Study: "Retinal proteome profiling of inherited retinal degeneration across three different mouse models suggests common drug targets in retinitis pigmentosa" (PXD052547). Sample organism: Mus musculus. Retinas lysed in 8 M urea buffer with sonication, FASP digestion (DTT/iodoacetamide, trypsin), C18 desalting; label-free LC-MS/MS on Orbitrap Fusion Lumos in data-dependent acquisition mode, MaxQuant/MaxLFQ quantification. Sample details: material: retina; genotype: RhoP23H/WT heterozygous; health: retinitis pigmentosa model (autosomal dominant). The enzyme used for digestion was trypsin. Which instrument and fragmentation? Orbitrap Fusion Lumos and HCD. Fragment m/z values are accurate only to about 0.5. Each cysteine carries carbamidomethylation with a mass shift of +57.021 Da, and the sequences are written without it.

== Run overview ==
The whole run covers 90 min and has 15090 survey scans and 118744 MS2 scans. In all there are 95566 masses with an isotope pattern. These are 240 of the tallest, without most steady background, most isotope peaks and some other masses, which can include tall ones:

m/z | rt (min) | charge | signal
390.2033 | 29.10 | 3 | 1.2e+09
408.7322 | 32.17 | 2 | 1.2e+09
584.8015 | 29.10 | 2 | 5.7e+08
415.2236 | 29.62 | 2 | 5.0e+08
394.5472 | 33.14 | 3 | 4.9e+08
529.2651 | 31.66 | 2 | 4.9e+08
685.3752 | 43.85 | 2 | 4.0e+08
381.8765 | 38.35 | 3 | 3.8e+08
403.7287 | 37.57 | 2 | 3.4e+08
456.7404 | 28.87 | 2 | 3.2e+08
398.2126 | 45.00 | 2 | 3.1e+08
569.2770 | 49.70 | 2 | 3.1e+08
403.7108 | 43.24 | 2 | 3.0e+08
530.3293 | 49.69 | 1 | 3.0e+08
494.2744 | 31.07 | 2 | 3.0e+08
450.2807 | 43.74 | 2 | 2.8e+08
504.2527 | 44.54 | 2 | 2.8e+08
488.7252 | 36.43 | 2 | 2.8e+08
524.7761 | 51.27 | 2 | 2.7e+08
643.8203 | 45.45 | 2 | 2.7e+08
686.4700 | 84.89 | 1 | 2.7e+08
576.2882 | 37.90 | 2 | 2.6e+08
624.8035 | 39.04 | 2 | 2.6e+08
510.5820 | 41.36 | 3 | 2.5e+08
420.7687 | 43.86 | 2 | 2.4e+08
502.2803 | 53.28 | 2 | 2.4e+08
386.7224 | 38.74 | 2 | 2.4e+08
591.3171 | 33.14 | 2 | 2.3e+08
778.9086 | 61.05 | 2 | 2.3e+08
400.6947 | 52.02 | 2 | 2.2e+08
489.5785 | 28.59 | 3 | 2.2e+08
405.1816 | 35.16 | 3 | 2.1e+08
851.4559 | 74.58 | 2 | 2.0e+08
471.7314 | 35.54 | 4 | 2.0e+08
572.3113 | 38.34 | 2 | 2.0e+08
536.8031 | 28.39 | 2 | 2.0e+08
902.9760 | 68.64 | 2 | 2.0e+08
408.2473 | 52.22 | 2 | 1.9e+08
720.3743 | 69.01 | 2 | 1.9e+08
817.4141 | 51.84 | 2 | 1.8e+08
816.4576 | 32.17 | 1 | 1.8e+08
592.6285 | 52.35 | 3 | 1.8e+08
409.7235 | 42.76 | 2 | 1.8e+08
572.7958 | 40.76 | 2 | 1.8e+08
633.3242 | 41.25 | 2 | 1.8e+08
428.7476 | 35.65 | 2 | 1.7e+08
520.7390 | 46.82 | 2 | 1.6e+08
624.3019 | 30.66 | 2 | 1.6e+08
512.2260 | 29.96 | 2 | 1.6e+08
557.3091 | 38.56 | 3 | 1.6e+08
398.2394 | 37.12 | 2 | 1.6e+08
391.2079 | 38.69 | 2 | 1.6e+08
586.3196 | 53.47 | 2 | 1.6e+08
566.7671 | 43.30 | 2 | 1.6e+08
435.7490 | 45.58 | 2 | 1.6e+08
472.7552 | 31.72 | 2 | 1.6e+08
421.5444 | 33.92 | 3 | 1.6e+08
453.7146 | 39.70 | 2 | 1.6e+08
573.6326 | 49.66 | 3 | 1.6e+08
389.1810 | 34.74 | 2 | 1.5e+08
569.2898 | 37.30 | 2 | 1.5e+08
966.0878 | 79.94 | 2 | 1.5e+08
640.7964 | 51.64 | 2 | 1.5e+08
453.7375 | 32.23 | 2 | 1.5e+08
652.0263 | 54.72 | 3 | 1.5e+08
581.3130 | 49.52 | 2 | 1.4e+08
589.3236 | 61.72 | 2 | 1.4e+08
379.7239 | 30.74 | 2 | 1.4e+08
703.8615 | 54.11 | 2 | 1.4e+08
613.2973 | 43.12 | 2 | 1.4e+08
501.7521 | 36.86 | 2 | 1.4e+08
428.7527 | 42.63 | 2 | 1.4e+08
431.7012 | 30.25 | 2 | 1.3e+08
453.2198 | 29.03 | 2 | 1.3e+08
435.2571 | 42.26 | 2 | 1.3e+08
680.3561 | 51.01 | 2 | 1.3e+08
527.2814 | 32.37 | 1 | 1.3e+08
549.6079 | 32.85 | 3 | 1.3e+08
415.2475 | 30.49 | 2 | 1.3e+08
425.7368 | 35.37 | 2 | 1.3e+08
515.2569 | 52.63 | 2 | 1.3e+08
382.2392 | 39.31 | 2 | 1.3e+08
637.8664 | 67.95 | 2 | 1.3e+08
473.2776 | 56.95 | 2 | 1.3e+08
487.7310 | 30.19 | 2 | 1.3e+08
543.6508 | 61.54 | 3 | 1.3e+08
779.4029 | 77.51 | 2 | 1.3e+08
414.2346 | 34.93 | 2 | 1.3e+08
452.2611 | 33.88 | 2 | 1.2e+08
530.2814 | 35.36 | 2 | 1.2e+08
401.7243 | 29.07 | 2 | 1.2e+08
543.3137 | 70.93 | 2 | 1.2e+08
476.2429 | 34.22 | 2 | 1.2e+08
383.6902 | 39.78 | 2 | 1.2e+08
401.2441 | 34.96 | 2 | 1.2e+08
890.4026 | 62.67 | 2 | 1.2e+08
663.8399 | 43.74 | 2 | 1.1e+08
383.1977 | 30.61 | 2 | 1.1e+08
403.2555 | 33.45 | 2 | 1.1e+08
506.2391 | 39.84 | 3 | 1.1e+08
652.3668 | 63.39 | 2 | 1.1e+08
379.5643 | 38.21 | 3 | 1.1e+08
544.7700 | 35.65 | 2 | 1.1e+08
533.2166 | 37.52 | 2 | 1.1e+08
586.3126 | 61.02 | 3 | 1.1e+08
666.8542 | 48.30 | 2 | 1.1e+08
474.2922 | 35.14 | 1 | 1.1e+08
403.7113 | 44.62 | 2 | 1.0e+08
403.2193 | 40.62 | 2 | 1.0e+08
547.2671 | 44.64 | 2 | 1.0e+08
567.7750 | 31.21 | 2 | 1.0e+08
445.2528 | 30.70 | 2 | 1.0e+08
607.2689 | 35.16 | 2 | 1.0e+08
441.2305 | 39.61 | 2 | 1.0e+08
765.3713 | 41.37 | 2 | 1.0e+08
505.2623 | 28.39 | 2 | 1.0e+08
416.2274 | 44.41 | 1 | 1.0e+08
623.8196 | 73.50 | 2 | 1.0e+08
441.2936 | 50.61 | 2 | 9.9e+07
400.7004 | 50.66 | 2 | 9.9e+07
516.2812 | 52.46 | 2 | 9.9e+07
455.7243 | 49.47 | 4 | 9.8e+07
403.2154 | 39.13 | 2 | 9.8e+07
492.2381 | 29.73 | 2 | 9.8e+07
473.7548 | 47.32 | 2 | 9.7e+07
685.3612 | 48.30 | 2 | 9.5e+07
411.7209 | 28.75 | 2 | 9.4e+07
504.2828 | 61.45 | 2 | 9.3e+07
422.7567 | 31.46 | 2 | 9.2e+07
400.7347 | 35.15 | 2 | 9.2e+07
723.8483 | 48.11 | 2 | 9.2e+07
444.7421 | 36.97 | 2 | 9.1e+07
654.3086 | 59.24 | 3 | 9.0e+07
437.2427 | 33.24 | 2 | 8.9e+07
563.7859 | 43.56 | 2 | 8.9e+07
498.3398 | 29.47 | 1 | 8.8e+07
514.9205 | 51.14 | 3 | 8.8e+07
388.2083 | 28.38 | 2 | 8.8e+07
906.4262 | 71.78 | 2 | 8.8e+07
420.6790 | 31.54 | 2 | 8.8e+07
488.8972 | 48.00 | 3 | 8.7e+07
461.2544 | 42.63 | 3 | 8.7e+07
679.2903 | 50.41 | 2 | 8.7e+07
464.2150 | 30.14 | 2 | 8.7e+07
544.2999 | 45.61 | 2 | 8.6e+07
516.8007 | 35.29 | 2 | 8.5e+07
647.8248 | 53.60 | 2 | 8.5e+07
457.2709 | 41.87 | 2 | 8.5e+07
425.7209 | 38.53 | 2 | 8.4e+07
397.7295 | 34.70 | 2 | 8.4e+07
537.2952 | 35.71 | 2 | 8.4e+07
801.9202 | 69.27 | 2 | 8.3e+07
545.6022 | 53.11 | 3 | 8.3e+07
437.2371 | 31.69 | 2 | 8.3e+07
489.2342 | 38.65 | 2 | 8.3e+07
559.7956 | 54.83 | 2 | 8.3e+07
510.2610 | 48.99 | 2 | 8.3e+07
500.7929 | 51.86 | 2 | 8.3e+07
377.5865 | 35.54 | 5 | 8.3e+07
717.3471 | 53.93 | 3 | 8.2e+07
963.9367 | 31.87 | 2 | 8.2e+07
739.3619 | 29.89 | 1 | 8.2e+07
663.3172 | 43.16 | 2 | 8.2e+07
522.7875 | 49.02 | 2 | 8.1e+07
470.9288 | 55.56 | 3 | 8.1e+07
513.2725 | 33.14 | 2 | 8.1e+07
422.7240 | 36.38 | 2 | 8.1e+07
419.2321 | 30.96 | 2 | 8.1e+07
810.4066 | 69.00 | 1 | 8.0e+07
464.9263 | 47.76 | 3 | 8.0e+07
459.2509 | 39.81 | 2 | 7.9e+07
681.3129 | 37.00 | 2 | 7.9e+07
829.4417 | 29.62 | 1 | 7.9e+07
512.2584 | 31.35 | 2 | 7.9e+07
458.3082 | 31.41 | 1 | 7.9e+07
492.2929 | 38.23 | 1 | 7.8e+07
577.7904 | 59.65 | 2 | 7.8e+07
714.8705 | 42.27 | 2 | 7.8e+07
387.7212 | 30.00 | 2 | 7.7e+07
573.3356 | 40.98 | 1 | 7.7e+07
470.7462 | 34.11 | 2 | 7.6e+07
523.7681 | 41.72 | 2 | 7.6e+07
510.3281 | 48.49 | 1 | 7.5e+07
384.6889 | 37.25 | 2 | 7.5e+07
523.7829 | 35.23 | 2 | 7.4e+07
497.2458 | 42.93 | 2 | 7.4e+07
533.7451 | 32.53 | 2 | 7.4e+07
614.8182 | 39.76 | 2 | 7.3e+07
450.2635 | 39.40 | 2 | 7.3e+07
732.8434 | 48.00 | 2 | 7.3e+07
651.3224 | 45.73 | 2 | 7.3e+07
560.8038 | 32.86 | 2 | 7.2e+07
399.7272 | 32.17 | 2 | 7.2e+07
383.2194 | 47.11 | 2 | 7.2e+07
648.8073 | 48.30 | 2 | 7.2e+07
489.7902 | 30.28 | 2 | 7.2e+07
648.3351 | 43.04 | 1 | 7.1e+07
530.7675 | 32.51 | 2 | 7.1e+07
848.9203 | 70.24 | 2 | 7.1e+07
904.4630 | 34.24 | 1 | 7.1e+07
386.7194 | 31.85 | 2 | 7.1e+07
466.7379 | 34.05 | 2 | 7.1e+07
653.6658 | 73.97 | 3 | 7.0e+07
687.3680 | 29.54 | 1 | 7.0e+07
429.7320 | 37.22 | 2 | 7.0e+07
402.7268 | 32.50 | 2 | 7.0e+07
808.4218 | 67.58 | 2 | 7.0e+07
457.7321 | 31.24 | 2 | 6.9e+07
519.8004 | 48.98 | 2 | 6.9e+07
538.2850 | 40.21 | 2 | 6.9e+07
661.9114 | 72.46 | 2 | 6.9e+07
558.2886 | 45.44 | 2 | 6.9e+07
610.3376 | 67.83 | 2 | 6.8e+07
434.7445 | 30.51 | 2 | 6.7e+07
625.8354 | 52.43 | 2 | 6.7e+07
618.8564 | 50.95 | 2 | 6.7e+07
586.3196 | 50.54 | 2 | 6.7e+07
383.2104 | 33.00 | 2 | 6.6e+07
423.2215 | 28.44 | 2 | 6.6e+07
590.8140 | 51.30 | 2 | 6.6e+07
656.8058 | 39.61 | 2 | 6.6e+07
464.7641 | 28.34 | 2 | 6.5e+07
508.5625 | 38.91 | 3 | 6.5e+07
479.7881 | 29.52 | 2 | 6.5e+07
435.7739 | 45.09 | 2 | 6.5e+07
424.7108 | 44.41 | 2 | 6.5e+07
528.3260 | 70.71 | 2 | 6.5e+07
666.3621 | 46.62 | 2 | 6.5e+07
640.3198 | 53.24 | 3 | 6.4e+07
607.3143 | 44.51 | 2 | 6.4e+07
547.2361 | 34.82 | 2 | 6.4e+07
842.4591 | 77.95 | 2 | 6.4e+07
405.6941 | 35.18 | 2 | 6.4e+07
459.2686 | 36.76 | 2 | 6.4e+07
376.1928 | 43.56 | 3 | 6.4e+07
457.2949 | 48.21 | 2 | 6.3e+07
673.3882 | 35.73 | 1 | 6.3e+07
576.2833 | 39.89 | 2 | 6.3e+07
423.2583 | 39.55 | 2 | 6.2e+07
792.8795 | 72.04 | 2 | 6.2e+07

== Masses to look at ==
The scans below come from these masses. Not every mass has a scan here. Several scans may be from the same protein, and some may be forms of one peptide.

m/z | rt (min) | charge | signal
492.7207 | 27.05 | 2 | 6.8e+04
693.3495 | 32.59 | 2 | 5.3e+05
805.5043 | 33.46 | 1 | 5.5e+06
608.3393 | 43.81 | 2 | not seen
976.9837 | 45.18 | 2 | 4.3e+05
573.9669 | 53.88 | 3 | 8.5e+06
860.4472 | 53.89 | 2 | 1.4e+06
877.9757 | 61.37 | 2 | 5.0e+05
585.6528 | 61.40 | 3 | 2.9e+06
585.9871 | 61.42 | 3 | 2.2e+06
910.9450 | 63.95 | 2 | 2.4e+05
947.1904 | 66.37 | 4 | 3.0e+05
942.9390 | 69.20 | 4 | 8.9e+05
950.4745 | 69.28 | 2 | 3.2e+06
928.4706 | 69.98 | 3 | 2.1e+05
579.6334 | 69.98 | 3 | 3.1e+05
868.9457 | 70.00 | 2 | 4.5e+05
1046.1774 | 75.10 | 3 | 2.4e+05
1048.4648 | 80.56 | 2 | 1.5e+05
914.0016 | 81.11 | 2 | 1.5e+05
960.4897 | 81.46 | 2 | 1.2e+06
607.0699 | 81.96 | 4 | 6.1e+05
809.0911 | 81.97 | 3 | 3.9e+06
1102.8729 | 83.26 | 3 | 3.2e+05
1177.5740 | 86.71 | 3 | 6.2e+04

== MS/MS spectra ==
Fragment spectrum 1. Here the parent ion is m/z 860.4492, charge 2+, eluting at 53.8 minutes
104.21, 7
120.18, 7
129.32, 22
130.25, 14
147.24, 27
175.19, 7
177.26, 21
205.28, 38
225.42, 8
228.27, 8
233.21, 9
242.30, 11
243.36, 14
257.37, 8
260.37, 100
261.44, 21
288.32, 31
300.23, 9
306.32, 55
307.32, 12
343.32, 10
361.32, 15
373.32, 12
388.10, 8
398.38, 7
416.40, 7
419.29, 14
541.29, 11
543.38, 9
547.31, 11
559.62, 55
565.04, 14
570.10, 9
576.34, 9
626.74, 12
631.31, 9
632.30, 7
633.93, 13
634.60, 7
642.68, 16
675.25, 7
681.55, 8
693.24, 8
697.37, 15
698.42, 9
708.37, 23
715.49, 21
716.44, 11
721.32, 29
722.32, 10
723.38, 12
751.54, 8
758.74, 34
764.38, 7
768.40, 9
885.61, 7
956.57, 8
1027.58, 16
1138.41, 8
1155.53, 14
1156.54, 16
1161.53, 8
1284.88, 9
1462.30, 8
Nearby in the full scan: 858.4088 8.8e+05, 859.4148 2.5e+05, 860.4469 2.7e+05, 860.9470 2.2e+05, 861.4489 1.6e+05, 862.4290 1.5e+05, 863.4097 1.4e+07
Best hit: GFTMQQAAGLRPSDLK
Est. probability: 0.99
Source protein: Retinaldehyde-binding protein 1 (Rlbp1, Q9Z275)
Marked peaks: M immonium at 104.21; F immonium at 120.18; y1-H2O at 129.32; y1 at 147.24; a2 at 177.26; b2 at 205.28; y2-H2O at 242.30; y2-NH3 at 243.36; y2 at 260.37; b3-H2O at 288.32; b3 at 306.32; b4-H2O at 419.29; b5-H2O at 547.31; y5 at 559.62; y12^2+ at 642.68; b6-H2O at 675.25; b6 at 693.24; y13^2+ at 708.37; y6 at 715.49; y6 iso1 at 716.44; y14^2+ at 758.74; b7 at 764.38; y8 at 885.61; y9 at 956.57; y10 at 1027.58; y11 at 1155.53; b11 at 1161.53

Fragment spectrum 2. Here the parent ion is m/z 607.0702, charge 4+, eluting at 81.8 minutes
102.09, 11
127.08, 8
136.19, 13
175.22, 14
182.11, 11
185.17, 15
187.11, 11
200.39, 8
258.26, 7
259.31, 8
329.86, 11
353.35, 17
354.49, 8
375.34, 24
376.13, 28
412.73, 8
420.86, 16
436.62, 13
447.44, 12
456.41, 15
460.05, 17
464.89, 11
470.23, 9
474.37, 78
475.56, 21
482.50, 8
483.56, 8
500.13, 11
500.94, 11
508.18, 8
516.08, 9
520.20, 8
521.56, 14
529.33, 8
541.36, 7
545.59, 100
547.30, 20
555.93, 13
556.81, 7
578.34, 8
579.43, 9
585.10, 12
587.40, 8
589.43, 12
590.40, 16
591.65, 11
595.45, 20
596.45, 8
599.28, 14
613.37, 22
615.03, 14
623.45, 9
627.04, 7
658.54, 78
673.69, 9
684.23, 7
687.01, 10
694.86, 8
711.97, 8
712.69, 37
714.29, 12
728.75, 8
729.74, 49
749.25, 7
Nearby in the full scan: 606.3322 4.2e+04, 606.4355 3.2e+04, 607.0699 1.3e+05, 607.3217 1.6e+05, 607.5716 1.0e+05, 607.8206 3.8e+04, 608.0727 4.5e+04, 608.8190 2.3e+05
Best hit: ELQELVQAQAASGEELALAVAER
Est. probability: 0.90
Source protein: Retinaldehyde-binding protein 1 (Rlbp1, Q9Z275)
Marked peaks: a1 at 102.09; y1 at 175.22; b3-H2O at 353.35; y3 at 375.34; y4-H2O or b8^2+ at 456.41; y4 at 474.37; y4 iso1 at 475.56; b4-H2O at 482.50; y5 at 545.59; y11^2+ at 579.43; b5-H2O at 595.45; b5-H2O iso1 at 596.45; b5 at 613.37; y6 at 658.54; b6 at 712.69; y7 at 729.74; y15-H2O^2+ at 749.25

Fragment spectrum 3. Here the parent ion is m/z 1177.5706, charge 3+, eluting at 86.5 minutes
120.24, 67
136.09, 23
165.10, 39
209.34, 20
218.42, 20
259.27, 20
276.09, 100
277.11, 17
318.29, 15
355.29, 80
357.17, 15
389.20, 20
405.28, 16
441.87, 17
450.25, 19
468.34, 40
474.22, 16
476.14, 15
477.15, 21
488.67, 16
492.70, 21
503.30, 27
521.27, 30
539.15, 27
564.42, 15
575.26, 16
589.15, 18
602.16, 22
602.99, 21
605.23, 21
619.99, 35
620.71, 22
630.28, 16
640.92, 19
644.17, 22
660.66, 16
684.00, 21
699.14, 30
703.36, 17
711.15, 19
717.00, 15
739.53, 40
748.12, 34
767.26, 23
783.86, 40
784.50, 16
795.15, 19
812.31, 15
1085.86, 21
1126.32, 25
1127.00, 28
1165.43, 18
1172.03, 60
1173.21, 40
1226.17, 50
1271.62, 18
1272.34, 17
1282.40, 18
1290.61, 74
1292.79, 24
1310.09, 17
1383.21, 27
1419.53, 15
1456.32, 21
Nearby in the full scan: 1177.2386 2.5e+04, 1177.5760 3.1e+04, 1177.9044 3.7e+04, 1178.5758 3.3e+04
Best hit: FQSSAVM[+15.9949]ALQEASEAYLVGLFEDTN[+0.9840]LCAIHAK
Est. probability: 0.35
Other contenders: FQSSAVM[+15.9949]ALQ[+0.9840]EASEAYLVGLFEDTNLCAIHAK, probability 0.35; FQSSAVM[+15.9949]ALQEASEAYLVGLFEDTNLCAIHAK picked at isotope +1, probability 0.20
Source protein: Histone H3.2 (H3c2, P84228)
Marked peaks, assuming the first: F immonium at 120.24; Y immonium at 136.09; b2 at 276.09; y3 at 355.29; b4 or y4-H2O at 450.25; y4 at 468.34; b5-H2O at 503.30; b5 or y5-H2O at 521.27; y5 at 539.15; b6-H2O at 602.16; b13^2+ at 684.00; y6 at 699.14; b7 at 767.26; b15^2+ at 783.86; y7 at 812.31; y20^2+ at 1127.00; y11 at 1272.34; y23^2+ at 1290.61; y12 at 1419.53; y26^2+ at 1456.32

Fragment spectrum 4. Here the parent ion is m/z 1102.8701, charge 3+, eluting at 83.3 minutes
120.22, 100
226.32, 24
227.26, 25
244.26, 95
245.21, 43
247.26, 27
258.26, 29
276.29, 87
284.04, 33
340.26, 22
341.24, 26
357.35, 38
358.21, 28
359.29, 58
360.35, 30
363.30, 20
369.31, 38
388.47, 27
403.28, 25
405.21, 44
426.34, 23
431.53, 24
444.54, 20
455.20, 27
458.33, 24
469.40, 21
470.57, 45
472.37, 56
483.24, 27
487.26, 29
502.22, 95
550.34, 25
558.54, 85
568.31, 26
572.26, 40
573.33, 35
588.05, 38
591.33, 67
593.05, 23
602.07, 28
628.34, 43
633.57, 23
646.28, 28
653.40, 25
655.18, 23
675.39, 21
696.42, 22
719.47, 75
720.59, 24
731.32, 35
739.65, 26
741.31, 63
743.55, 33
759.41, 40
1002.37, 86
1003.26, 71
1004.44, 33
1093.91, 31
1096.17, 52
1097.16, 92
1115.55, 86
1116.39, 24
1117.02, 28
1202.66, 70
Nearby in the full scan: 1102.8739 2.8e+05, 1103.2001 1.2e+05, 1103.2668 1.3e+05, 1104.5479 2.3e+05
Best hit: VFVHGDDLDGFFQEIDENILPADFGGTLPK picked at isotope +1
Est. probability: 0.75
Other contenders: VFVHGDDLDGFFQ[+0.9840]EIDENILPADFGGTLPK, probability 0.05; VFVHGDDLDGFFQEIDEN[+0.9840]ILPADFGGTLPK, probability 0.05
Source protein: Retinaldehyde-binding protein 1 (Rlbp1, Q9Z275)
Marked peaks, assuming the first: F immonium at 120.22; y2-H2O at 226.32; y2-NH3 at 227.26; y2 at 244.26; b2 at 247.26; y5^2+ at 258.26; y3-NH3 at 340.26; y3 at 357.35; y4 at 458.33; b4 at 483.24; y11^2+ at 558.54; y6 at 572.26; b11^2+ at 602.07; b6 at 655.18; b12^2+ at 675.39; y7 at 719.47; y7 iso1 at 720.59; b13^2+ at 739.65; y10 at 1002.37; b19^2+ at 1096.17; y11 at 1115.55; y11 iso1 at 1116.39; b11 at 1202.66

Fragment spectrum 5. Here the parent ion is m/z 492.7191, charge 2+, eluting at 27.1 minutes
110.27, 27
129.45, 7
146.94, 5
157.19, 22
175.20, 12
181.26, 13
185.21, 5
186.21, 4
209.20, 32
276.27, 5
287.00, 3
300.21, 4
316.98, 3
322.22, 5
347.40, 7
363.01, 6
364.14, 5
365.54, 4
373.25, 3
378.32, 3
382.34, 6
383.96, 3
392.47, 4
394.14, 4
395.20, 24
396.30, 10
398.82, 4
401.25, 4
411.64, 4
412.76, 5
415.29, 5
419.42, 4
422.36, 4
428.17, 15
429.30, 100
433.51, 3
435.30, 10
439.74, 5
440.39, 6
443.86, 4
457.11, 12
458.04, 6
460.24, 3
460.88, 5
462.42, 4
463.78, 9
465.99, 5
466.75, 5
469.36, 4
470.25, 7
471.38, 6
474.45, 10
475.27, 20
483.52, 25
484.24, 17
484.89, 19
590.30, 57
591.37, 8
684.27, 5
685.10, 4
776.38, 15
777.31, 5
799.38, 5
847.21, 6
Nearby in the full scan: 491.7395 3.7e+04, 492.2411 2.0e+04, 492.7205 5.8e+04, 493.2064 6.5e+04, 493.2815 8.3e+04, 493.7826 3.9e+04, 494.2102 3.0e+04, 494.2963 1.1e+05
Best hit: HAADPCASR
Est. probability: 0.90
Source protein: Membrane-associated phosphatidylinositol transfer protein 1 (Pitpnm1, O35954)
Marked peaks: y1-H2O at 157.19; y1 at 175.20; a2 at 181.26; b2 at 209.20; b4 at 395.20; y4-H2O at 475.27; p-H2O^2+ at 483.52; y5 at 590.30; y5 iso1 at 591.37; y7 at 776.38; y7 iso1 at 777.31

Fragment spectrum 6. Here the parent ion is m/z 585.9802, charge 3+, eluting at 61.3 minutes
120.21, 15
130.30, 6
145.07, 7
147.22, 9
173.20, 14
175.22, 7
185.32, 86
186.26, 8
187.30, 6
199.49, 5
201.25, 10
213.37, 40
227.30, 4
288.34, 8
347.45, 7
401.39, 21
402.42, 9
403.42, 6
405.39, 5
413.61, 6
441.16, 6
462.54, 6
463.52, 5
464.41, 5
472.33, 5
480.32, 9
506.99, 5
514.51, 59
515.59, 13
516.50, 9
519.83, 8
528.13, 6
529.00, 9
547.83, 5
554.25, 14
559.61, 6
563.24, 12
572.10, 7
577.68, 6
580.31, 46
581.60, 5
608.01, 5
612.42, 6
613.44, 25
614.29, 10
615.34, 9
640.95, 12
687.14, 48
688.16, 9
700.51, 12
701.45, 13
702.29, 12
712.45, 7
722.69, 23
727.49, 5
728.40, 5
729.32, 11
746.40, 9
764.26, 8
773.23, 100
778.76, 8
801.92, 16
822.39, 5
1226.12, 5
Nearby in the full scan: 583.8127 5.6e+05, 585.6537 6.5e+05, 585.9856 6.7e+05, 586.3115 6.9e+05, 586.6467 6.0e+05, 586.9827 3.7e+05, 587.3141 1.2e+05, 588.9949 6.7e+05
Best hit: LSFQ[+0.9840]HDPETSVLILR
Est. probability: 0.85
Source protein: Neutral alpha-glucosidase AB (Ganab, Q8BHN3)
Marked peaks: F immonium at 120.21; a2 at 173.20; y1 at 175.22; b2 at 201.25; y2 at 288.34; y3 at 401.39; y4 or y9^2+ at 514.51; b9^2+ at 529.00; p-H2O^3+ at 580.31; y5 at 613.44; y6 at 700.51; a6 at 701.45; b6-NH3 at 712.45; b6 at 729.32; y13^2+ at 778.76

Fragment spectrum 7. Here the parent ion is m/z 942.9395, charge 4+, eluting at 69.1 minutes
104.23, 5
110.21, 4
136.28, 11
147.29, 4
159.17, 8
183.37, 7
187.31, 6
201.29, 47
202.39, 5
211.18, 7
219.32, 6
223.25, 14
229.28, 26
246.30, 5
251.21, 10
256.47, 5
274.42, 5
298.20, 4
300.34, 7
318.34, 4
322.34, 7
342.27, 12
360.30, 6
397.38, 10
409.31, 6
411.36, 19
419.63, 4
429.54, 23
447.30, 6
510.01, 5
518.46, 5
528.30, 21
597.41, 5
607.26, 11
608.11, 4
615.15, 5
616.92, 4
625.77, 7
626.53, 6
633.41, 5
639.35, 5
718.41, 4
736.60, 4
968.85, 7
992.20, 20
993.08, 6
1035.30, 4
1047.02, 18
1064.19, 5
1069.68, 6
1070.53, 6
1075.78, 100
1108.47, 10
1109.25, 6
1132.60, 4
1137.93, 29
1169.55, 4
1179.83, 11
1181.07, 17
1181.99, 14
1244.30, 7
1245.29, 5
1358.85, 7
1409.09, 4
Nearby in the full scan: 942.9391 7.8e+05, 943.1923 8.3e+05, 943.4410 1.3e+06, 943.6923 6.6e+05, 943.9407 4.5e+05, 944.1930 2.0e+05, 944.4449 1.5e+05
Best hit: EVMSVSYASTNLEWLHGCPPPYHTFEEPTYVK
Est. probability: 0.99
Source protein: Cytochrome c oxidase subunit 1 (Mtco1, P00397)
Marked peaks: M immonium at 104.23; H immonium at 110.21; Y immonium at 136.28; y1 at 147.29; W immonium at 159.17; a2 at 201.29; b2-H2O at 211.18; b2 or y2-NH3 at 229.28; y2 at 246.30; b3-H2O at 342.27; b3 at 360.30; y3 at 409.31; b4 at 447.30; b5-H2O or b10^2+ at 528.30; y5 at 607.26; y5 iso1 at 608.11; y10^2+ at 625.77; b6 at 633.41; y6-H2O at 718.41; y25^3+ at 992.20; y28^3+ at 1108.47; b11 at 1169.55; y19^2+ at 1179.83; y30^3+ at 1181.07; y20^2+ at 1244.30

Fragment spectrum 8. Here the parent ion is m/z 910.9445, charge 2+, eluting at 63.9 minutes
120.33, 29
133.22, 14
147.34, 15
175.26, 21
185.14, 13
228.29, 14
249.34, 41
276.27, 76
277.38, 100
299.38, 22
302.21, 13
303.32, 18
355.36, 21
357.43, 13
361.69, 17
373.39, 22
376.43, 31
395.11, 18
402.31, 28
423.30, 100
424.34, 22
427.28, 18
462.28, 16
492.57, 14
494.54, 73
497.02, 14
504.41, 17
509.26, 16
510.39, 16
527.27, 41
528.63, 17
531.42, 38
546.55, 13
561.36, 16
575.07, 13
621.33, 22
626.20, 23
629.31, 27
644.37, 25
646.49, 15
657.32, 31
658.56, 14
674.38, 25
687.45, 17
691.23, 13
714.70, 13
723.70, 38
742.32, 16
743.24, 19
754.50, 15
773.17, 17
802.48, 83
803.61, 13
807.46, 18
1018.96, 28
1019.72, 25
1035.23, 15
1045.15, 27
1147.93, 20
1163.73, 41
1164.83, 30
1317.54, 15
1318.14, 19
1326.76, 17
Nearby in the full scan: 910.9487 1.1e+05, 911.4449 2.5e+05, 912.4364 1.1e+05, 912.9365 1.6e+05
Best hit: FEVQGLQPN[+0.9840]GEEMTLK
Est. probability: 0.90
Other contenders: FEVQGLQ[+0.9840]PNGEEMTLK, probability 0.05
Source protein: Ubiquitin-like modifier-activating enzyme 1 (Uba1, Q02053)
Marked peaks, assuming the first: y1 at 147.34; a2 at 249.34; b2 at 277.38; b3 at 376.43; y4 at 492.57; b4 at 504.41; b5 at 561.36; y5 at 621.33; a6 at 646.49; b6-NH3 at 657.32; b6 at 674.38; y13^2+ at 723.70; y14^2+ at 773.17; b7 at 802.48; b7 iso1 at 803.61; y7 at 807.46; y12 at 1317.54

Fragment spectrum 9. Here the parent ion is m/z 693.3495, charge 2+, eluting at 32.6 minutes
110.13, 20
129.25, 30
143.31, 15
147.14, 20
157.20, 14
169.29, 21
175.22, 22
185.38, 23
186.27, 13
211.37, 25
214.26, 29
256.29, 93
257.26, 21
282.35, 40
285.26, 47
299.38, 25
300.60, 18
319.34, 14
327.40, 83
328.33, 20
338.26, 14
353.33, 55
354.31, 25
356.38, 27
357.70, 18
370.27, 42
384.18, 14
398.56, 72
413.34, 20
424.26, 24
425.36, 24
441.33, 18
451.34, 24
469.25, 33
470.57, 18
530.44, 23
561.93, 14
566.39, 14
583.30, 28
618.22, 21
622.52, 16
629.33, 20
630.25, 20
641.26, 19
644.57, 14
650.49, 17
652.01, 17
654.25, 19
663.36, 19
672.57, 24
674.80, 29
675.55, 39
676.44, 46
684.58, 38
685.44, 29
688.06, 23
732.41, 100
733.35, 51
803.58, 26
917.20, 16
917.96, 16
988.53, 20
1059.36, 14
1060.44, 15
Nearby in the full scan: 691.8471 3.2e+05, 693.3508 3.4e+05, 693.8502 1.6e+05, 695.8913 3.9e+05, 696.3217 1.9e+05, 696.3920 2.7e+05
Best hit: AALAAAGGAGGGGGGAGSR
Est. probability: 0.99
Source protein: Coiled-coil domain-containing protein 85C (Ccdc85c, E9Q6B2)
Marked peaks: b2 at 143.31; y1-H2O at 157.20; y1 at 175.22; b3 at 256.29; a4 at 299.38; y3 at 319.34; b4 at 327.40; y9^2+ at 338.26; b5 at 398.56; a6 at 441.33; b6-H2O at 451.34; b6 at 469.25; y15^2+ at 530.44; b8 at 583.30; y8 at 618.22; y17^2+ at 622.52; y9 at 675.55; p-H2O^2+ at 684.58; y10 at 732.41; y10 iso1 at 733.35; y11 at 803.58; y14 at 988.53

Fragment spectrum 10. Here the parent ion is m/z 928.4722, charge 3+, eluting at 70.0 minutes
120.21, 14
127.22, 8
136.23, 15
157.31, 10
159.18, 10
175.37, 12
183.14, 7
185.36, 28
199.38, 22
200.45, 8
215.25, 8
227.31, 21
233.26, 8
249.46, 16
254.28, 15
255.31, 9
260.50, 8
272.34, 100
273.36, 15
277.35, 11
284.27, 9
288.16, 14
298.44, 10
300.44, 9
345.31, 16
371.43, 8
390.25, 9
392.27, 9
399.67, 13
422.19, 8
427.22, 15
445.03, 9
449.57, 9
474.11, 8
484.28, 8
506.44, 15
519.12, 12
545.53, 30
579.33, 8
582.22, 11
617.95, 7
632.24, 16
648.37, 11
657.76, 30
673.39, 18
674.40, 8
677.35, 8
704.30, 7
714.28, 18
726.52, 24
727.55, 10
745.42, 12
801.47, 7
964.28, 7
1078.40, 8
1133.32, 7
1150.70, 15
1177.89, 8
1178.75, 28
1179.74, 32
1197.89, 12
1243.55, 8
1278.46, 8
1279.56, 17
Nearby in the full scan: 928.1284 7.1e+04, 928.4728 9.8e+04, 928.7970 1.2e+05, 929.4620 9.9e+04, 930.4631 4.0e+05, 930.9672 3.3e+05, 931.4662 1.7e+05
Best hit: none found

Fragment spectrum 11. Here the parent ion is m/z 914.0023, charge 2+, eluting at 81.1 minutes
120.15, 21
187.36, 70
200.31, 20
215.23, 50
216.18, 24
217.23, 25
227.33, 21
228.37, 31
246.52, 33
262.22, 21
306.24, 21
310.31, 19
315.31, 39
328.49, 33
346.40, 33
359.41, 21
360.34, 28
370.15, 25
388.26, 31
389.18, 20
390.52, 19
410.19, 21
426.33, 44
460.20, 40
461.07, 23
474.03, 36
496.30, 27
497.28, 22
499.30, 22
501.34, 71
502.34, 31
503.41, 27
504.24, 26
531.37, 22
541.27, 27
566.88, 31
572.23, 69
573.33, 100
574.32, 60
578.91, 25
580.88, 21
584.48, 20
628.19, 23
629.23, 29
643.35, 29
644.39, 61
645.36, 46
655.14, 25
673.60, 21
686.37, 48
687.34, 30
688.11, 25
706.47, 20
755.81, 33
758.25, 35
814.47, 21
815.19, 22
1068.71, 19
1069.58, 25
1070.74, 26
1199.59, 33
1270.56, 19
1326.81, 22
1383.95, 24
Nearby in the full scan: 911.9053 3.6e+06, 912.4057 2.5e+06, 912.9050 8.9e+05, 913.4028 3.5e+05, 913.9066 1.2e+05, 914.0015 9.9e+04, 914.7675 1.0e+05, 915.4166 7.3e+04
Best hit: INSENAEALAQLLTLAR
Est. probability: 0.99
Source protein: E3 ubiquitin-protein ligase UBR1 (Ubr1, O70481)
Marked peaks: b3 at 315.31; y4 at 460.20; b5-NH3 at 541.27; y5 at 573.33; b6 at 629.23; y6 at 686.37; b7 at 758.25; y7 at 814.47; y10 at 1069.58

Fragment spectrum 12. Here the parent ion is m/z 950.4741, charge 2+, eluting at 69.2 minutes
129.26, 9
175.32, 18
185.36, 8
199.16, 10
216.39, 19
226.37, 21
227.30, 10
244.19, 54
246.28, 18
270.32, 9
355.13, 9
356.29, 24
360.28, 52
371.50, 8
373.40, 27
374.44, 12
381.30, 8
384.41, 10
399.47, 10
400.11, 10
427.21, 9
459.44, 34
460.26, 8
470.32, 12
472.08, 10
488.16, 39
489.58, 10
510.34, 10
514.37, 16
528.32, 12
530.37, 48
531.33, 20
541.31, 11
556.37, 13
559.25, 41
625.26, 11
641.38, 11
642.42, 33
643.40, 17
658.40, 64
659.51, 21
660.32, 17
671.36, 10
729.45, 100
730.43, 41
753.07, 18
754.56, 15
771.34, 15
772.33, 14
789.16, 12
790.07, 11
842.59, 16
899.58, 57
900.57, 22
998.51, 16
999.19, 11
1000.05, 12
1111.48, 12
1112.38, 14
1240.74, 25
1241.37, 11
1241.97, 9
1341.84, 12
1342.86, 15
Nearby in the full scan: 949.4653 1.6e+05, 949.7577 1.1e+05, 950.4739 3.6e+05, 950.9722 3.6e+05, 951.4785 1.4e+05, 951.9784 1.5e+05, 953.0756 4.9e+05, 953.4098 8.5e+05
Best hit: NEEDATELVGLAQAVNAR
Est. probability: 0.99
Source protein: Ubiquitin-like modifier-activating enzyme 1 (Uba1, Q02053)
Marked peaks: y1 at 175.32; b2 at 244.19; y2 at 246.28; b3-H2O at 355.13; y3 at 360.28; y4 at 459.44; b4 at 488.16; y5 at 530.37; y5 iso1 at 531.33; b5-H2O at 541.31; y11^2+ at 556.37; b5 at 559.25; y6-NH3 at 641.38; b6-H2O at 642.42; b6-H2O iso1 at 643.40; y6 at 658.40; y6 iso1 at 659.51; b6 at 660.32; y13^2+ at 671.36; y7 at 729.45; y7 iso1 at 730.43; b7-H2O at 771.34; y8 at 842.59; y9 at 899.58; y9 iso1 at 900.57; y10 at 998.51; y12 at 1240.74; y13 at 1341.84

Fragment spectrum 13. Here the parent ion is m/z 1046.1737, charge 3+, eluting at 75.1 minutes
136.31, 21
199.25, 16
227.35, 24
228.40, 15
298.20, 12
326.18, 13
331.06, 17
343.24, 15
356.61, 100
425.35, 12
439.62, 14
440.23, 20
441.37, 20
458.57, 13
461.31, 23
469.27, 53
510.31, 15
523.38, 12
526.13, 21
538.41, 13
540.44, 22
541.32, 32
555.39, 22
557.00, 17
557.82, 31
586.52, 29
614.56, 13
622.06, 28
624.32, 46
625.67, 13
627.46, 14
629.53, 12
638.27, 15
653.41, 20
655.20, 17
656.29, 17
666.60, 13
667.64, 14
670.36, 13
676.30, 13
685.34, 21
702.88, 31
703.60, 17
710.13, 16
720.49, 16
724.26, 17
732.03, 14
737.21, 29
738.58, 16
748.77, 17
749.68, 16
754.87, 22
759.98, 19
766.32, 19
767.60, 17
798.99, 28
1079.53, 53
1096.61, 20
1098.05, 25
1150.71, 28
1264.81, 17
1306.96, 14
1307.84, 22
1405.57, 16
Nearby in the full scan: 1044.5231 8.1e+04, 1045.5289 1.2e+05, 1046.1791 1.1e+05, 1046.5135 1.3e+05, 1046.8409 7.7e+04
Best hit: KDVDVQIDQ[+0.9840]EAYLPEEIAGGVEIYNGDR
Est. probability: 0.55
Other contenders: KDVDVQIDQEAYLPEEIAGGVEIYNGDR picked at isotope +1, probability 0.20; KDVDVQ[+0.9840]IDQEAYLPEEIAGGVEIYNGDR, probability 0.10
Source protein: V-type proton ATPase subunit E 1 (Atp6v1e1, P50518)
Marked peaks, assuming the first: Y immonium at 136.31; b3-NH3 at 326.18; b3 at 343.24; b4-H2O at 440.23; y4 at 461.31; y10^2+ or b5-NH3 at 540.44; b10^2+ at 586.52; b11^2+ at 622.06; y5 at 624.32; b6 at 685.34; b12^2+ at 703.60; y6 at 737.21; b13^2+ at 759.98; y10 at 1079.53; y11 at 1150.71; b12 at 1405.57

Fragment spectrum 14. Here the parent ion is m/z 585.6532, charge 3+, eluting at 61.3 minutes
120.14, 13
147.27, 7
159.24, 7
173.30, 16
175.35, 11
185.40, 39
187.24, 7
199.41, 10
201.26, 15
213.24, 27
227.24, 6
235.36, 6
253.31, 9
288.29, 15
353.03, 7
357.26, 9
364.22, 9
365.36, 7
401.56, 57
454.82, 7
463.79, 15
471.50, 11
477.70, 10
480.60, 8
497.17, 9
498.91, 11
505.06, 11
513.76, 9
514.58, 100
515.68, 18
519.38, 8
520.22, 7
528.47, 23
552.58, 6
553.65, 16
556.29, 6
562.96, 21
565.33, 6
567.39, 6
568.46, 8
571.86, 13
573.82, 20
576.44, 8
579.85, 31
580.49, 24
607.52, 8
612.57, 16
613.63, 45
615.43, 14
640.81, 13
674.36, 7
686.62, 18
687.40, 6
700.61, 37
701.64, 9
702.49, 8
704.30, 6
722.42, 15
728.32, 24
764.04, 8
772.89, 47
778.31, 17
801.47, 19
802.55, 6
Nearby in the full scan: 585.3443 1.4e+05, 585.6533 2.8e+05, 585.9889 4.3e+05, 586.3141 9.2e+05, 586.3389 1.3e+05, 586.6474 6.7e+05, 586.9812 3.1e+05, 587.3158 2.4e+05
Against scan 6, this peptide measures about 0.98 Da lighter. Shared peaks include that scan's b2, y1, y2, y5, y6 and y13^2+.
Best hit: LSFQHDPETSVLILR
Est. probability: 0.99
Source protein: Neutral alpha-glucosidase AB (Ganab, Q8BHN3)
Marked peaks: F immonium at 120.14; a2 at 173.30; y1 at 175.35; b2 at 201.26; y2 at 288.29; y3 or y7^2+ at 401.56; b8^2+ at 477.70; y4 or y9^2+ at 514.58; b9^2+ at 528.47; b10-H2O^2+ or y10-H2O^2+ at 562.96; b10^2+ or y10^2+ at 571.86; p-H2O^3+ at 579.85; b11-H2O^2+ at 612.57; y5 at 613.63; y11^2+ at 640.81; y6 at 700.61; y6 iso1 at 701.64; b6 at 728.32; y13^2+ at 778.31; y7 at 801.47; y7 iso1 at 802.55

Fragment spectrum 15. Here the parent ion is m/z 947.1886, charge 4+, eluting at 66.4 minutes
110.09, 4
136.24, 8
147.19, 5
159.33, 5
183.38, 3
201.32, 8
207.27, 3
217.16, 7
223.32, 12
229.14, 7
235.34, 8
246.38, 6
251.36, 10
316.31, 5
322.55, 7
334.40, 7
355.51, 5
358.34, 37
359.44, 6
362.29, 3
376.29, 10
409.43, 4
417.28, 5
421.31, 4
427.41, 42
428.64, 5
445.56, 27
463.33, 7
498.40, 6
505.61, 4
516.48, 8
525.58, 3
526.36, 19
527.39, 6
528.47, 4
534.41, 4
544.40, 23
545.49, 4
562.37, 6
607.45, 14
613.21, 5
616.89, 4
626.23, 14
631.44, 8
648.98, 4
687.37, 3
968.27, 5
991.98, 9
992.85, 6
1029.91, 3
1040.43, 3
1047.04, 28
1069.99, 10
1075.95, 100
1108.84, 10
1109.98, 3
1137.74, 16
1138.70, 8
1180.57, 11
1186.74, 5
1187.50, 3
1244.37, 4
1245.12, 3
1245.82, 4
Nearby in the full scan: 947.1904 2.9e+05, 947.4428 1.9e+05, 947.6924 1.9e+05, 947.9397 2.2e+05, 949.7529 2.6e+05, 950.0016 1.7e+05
Best hit: EVM[+15.9949]SVSYASTNLEWLHGCPPPYHTFEEPTYVK picked at isotope +1
Est. probability: 0.75
Other contenders: EVM[+15.9949]SVSYASTN[+0.9840]LEWLHGCPPPYHTFEEPTYVK, probability 0.10
Source protein: Cytochrome c oxidase subunit 1 (Mtco1, P00397)
Marked peaks, assuming the first: H immonium at 110.09; Y immonium at 136.24; y1 at 147.19; W immonium at 159.33; a2 at 201.32; b2 at 229.14; y2 at 246.38; b3-H2O at 358.34; b3-H2O iso1 at 359.44; b3 at 376.29; y3 at 409.43; b4 at 463.33; b5-H2O at 544.40; b5-H2O iso1 at 545.49; b5 at 562.37; y5 at 607.45; y10^2+ at 626.23; b6-H2O at 631.44; y25^3+ at 991.98; y30-H2O^3+ or b30^3+ at 1180.57; y20^2+ at 1244.37

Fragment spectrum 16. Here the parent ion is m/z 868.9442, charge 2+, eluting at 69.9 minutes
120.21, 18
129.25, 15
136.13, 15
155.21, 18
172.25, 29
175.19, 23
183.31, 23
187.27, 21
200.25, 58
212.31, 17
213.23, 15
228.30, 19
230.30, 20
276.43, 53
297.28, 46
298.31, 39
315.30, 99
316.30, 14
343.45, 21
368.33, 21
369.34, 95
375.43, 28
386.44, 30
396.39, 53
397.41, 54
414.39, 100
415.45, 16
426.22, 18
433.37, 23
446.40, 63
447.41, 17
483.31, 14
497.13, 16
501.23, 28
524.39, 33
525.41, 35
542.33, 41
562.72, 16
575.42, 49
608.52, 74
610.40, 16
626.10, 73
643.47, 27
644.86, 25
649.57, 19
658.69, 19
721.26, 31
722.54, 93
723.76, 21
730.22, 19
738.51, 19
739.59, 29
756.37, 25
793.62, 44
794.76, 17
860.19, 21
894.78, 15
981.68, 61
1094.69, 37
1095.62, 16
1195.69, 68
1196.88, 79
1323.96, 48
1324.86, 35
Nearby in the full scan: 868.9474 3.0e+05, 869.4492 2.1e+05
Best hit: QADVQTLSTAFEAVTR
Est. probability: 0.99
Source protein: Membrane-associated phosphatidylinositol transfer protein 1 (Pitpnm1, O35954)
Marked peaks: F immonium at 120.21; a2 at 172.25; y1 at 175.19; b2-NH3 at 183.31; b2 at 200.25; y2 at 276.43; b3-H2O at 297.28; b3 at 315.30; y3 at 375.43; b4-H2O at 396.39; b4-NH3 at 397.41; b4 at 414.39; b4 iso1 at 415.45; y4 at 446.40; y4 iso1 at 447.41; b5-H2O at 524.39; b5-NH3 at 525.41; b5 at 542.33; y5 at 575.42; b6 at 643.47; y6 at 722.54; b7-H2O at 738.51; b7-NH3 at 739.59; y7 at 793.62; y7 iso1 at 794.76; p-H2O^2+ at 860.19; y9 at 981.68; y10 at 1094.69; y10 iso1 at 1095.62; y11 at 1195.69; y12 at 1323.96; y12 iso1 at 1324.86

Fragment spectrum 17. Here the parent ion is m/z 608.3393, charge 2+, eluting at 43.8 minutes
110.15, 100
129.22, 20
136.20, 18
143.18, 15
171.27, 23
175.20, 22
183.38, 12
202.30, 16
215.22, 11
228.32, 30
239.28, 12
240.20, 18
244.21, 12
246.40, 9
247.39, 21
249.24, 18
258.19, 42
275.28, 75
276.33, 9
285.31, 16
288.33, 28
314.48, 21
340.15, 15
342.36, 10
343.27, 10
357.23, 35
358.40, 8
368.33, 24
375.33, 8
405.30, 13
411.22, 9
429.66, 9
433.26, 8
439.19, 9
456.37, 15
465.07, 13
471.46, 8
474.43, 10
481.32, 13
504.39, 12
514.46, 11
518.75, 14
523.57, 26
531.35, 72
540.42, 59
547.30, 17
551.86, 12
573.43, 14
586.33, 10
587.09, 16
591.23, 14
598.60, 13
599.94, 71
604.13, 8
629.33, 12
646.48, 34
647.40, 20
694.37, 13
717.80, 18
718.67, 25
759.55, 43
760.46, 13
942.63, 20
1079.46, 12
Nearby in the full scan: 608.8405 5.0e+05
Best hit: LGDAASTKPSIR
Est. probability: 0.95
Source protein: Coiled-coil domain-containing protein 85C (Ccdc85c, E9Q6B2)
Marked peaks: a2 at 143.18; b2 at 171.27; y1 at 175.20; a3 at 258.19; y2 at 288.33; b4 at 357.23; b4 iso1 at 358.40; y3 at 375.33; y10^2+ at 523.57; y11^2+ at 551.86

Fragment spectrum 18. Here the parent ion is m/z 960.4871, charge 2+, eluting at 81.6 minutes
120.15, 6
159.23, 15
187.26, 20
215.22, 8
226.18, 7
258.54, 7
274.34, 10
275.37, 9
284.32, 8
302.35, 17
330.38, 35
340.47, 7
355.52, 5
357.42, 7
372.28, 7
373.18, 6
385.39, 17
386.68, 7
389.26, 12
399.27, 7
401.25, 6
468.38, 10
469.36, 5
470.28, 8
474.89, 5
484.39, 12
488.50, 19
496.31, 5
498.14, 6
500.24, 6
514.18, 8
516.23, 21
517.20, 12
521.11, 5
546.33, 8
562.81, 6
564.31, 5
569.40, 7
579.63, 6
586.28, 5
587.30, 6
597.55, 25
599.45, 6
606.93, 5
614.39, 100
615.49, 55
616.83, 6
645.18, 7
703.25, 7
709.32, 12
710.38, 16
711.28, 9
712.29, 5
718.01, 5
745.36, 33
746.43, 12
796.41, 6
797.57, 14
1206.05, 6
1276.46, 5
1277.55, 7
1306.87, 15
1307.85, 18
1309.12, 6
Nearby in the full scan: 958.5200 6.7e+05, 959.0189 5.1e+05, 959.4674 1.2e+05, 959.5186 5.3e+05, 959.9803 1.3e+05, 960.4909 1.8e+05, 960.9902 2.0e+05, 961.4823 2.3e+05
Best hit: ATENDIANFFSPLN[+0.9840]PIR
Est. probability: 0.70
Other contenders: ATENDIANFFSPLNPIR picked at isotope +1, probability 0.05
Source protein: Heterogeneous nuclear ribonucleoprotein H3 (Hnrnph3, D3Z3N4), if the peptide is right
Marked peaks, assuming the first: F immonium at 120.15; a3 at 274.34; b3-H2O at 284.32; b3 at 302.35; y3 at 385.39; b4-NH3 at 399.27; y4 at 500.24; b5-NH3 at 514.18; y6 at 710.38; y6 iso1 at 711.28; y7 at 797.57; b12 at 1307.85

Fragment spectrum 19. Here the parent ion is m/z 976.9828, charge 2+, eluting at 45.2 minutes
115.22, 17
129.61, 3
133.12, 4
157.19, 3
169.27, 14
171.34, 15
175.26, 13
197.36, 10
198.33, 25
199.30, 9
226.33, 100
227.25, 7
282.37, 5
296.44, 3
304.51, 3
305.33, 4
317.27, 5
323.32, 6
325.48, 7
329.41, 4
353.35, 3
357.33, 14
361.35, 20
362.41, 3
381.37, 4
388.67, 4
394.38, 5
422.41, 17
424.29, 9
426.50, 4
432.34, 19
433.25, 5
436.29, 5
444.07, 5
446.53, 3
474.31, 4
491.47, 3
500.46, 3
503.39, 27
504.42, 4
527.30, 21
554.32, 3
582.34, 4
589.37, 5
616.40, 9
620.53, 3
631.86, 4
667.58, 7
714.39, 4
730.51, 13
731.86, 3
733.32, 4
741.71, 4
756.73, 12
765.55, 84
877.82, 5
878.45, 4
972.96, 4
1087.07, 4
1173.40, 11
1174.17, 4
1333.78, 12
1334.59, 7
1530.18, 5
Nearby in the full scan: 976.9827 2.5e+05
Best hit: VVPQPVCSNGGQNLAAGER
Est. probability: 0.99
Source protein: Cyclic nucleotide-gated channel beta-1 (Cngb1, E1AZ71)
Marked peaks: y1-H2O at 157.19; a2 at 171.34; y1 at 175.26; b2 at 199.30; b3 at 296.44; y3 at 361.35; y3 iso1 at 362.41; b4 at 424.29; y4 at 432.34; y4 iso1 at 433.25; y5 or b5-H2O at 503.39; y6 at 616.40; b6 at 620.53; y13^2+ at 667.58; y7 at 730.51; y15-H2O^2+ at 756.73; y15^2+ at 765.55; y13 at 1333.78; y13 iso1 at 1334.59

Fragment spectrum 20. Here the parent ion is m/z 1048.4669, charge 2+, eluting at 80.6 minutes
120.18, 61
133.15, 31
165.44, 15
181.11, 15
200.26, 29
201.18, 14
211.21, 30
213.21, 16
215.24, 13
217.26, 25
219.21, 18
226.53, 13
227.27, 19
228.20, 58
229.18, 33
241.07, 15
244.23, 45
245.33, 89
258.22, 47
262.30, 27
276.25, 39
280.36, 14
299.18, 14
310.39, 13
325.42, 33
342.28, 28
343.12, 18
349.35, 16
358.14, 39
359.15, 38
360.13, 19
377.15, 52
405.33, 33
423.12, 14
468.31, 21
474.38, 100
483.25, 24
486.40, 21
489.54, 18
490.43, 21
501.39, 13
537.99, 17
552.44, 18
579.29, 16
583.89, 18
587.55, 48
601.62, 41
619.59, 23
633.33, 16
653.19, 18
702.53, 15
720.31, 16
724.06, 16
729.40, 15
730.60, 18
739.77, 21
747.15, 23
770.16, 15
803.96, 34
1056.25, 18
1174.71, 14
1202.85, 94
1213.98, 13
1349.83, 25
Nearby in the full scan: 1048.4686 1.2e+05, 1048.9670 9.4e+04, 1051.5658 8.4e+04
Best hit: VFVHGDDLDGFFQEIDEN
Est. probability: 0.99
Source protein: Retinaldehyde-binding protein 1 (Rlbp1, Q9Z275)
Marked peaks: F immonium at 120.18; y1 at 133.15; a2 at 219.21; y2 at 262.30; y3 at 377.15; b4 at 483.25; y4 at 490.43; y5 at 619.59; y6-H2O at 729.40; b14^2+ at 803.96; a11 at 1174.71; b11 at 1202.85; b12 at 1349.83

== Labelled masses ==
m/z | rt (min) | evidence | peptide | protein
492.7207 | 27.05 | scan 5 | HAADPCASR | Pitpnm1
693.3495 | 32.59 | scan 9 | AALAAAGGAGGGGGGAGSR | Ccdc85c
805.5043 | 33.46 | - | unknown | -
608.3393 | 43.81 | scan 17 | LGDAASTKPSIR | Ccdc85c
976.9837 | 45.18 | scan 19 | VVPQPVCSNGGQNLAAGER | Cngb1
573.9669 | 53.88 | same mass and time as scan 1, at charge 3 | GFTMQQAAGLRPSDLK | Rlbp1
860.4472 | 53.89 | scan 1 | GFTMQQAAGLRPSDLK | Rlbp1
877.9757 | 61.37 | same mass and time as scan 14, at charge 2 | LSFQHDPETSVLILR | Ganab
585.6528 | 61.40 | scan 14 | LSFQHDPETSVLILR | Ganab
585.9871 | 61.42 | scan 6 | LSFQ[+0.9840]HDPETSVLILR | Ganab
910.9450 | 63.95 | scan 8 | FEVQGLQPN[+0.9840]GEEMTLK (site uncertain) | Uba1
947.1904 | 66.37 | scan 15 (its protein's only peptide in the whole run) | EVM[+15.9949]SVSYASTNLEWLHGCPPPYHTFEEPTYVK picked at isotope +1 (uncertain) | Mtco1 (rests on one peptide)
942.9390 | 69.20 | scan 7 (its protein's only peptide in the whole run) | EVMSVSYASTNLEWLHGCPPPYHTFEEPTYVK | Mtco1 (rests on one peptide)
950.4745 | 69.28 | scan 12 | NEEDATELVGLAQAVNAR | Uba1
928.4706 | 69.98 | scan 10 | unknown | -
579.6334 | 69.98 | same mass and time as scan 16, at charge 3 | QADVQTLSTAFEAVTR | Pitpnm1
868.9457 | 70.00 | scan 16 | QADVQTLSTAFEAVTR | Pitpnm1
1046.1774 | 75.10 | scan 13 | KDVDVQIDQ[+0.9840]EAYLPEEIAGGVEIYNGDR (modification uncertain) | Atp6v1e1
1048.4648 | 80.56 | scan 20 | VFVHGDDLDGFFQEIDEN | Rlbp1
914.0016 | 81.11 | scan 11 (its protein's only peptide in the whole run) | INSENAEALAQLLTLAR | Ubr1 (rests on one peptide)
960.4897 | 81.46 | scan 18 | ATENDIANFFSPLN[+0.9840]PIR (uncertain) | Hnrnph3, if the peptide is right
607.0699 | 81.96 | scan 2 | ELQELVQAQAASGEELALAVAER | Rlbp1
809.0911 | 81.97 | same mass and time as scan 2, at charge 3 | ELQELVQAQAASGEELALAVAER | Rlbp1
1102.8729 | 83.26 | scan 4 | VFVHGDDLDGFFQEIDENILPADFGGTLPK picked at isotope +1 (modification uncertain) | Rlbp1
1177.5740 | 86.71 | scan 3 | FQSSAVM[+15.9949]ALQEASEAYLVGLFEDTN[+0.9840]LCAIHAK (modification uncertain) | H3c2

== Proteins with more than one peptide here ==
- Scans 1, 2, 4 and 20: 4 peptides of Retinaldehyde-binding protein 1 (Rlbp1, Q9Z275). These scans cover residues 65-87, 206-221 and 266-295 of its 317 residues.
- Scans 5 and 16: 2 peptides of Membrane-associated phosphatidylinositol transfer protein 1 (Pitpnm1, O35954). These scans cover residues 450-465 and 730-738 of its 1243 residues.
- Scans 8 and 12: 2 peptides of Ubiquitin-like modifier-activating enzyme 1 (Uba1, Q02053). These scans cover residues 351-368 and 958-973 of its 1058 residues.
- Scans 9 and 17: 2 peptides of Coiled-coil domain-containing protein 85C (Ccdc85c, E9Q6B2). These scans cover residues 160-178 and 397-408 of its 420 residues.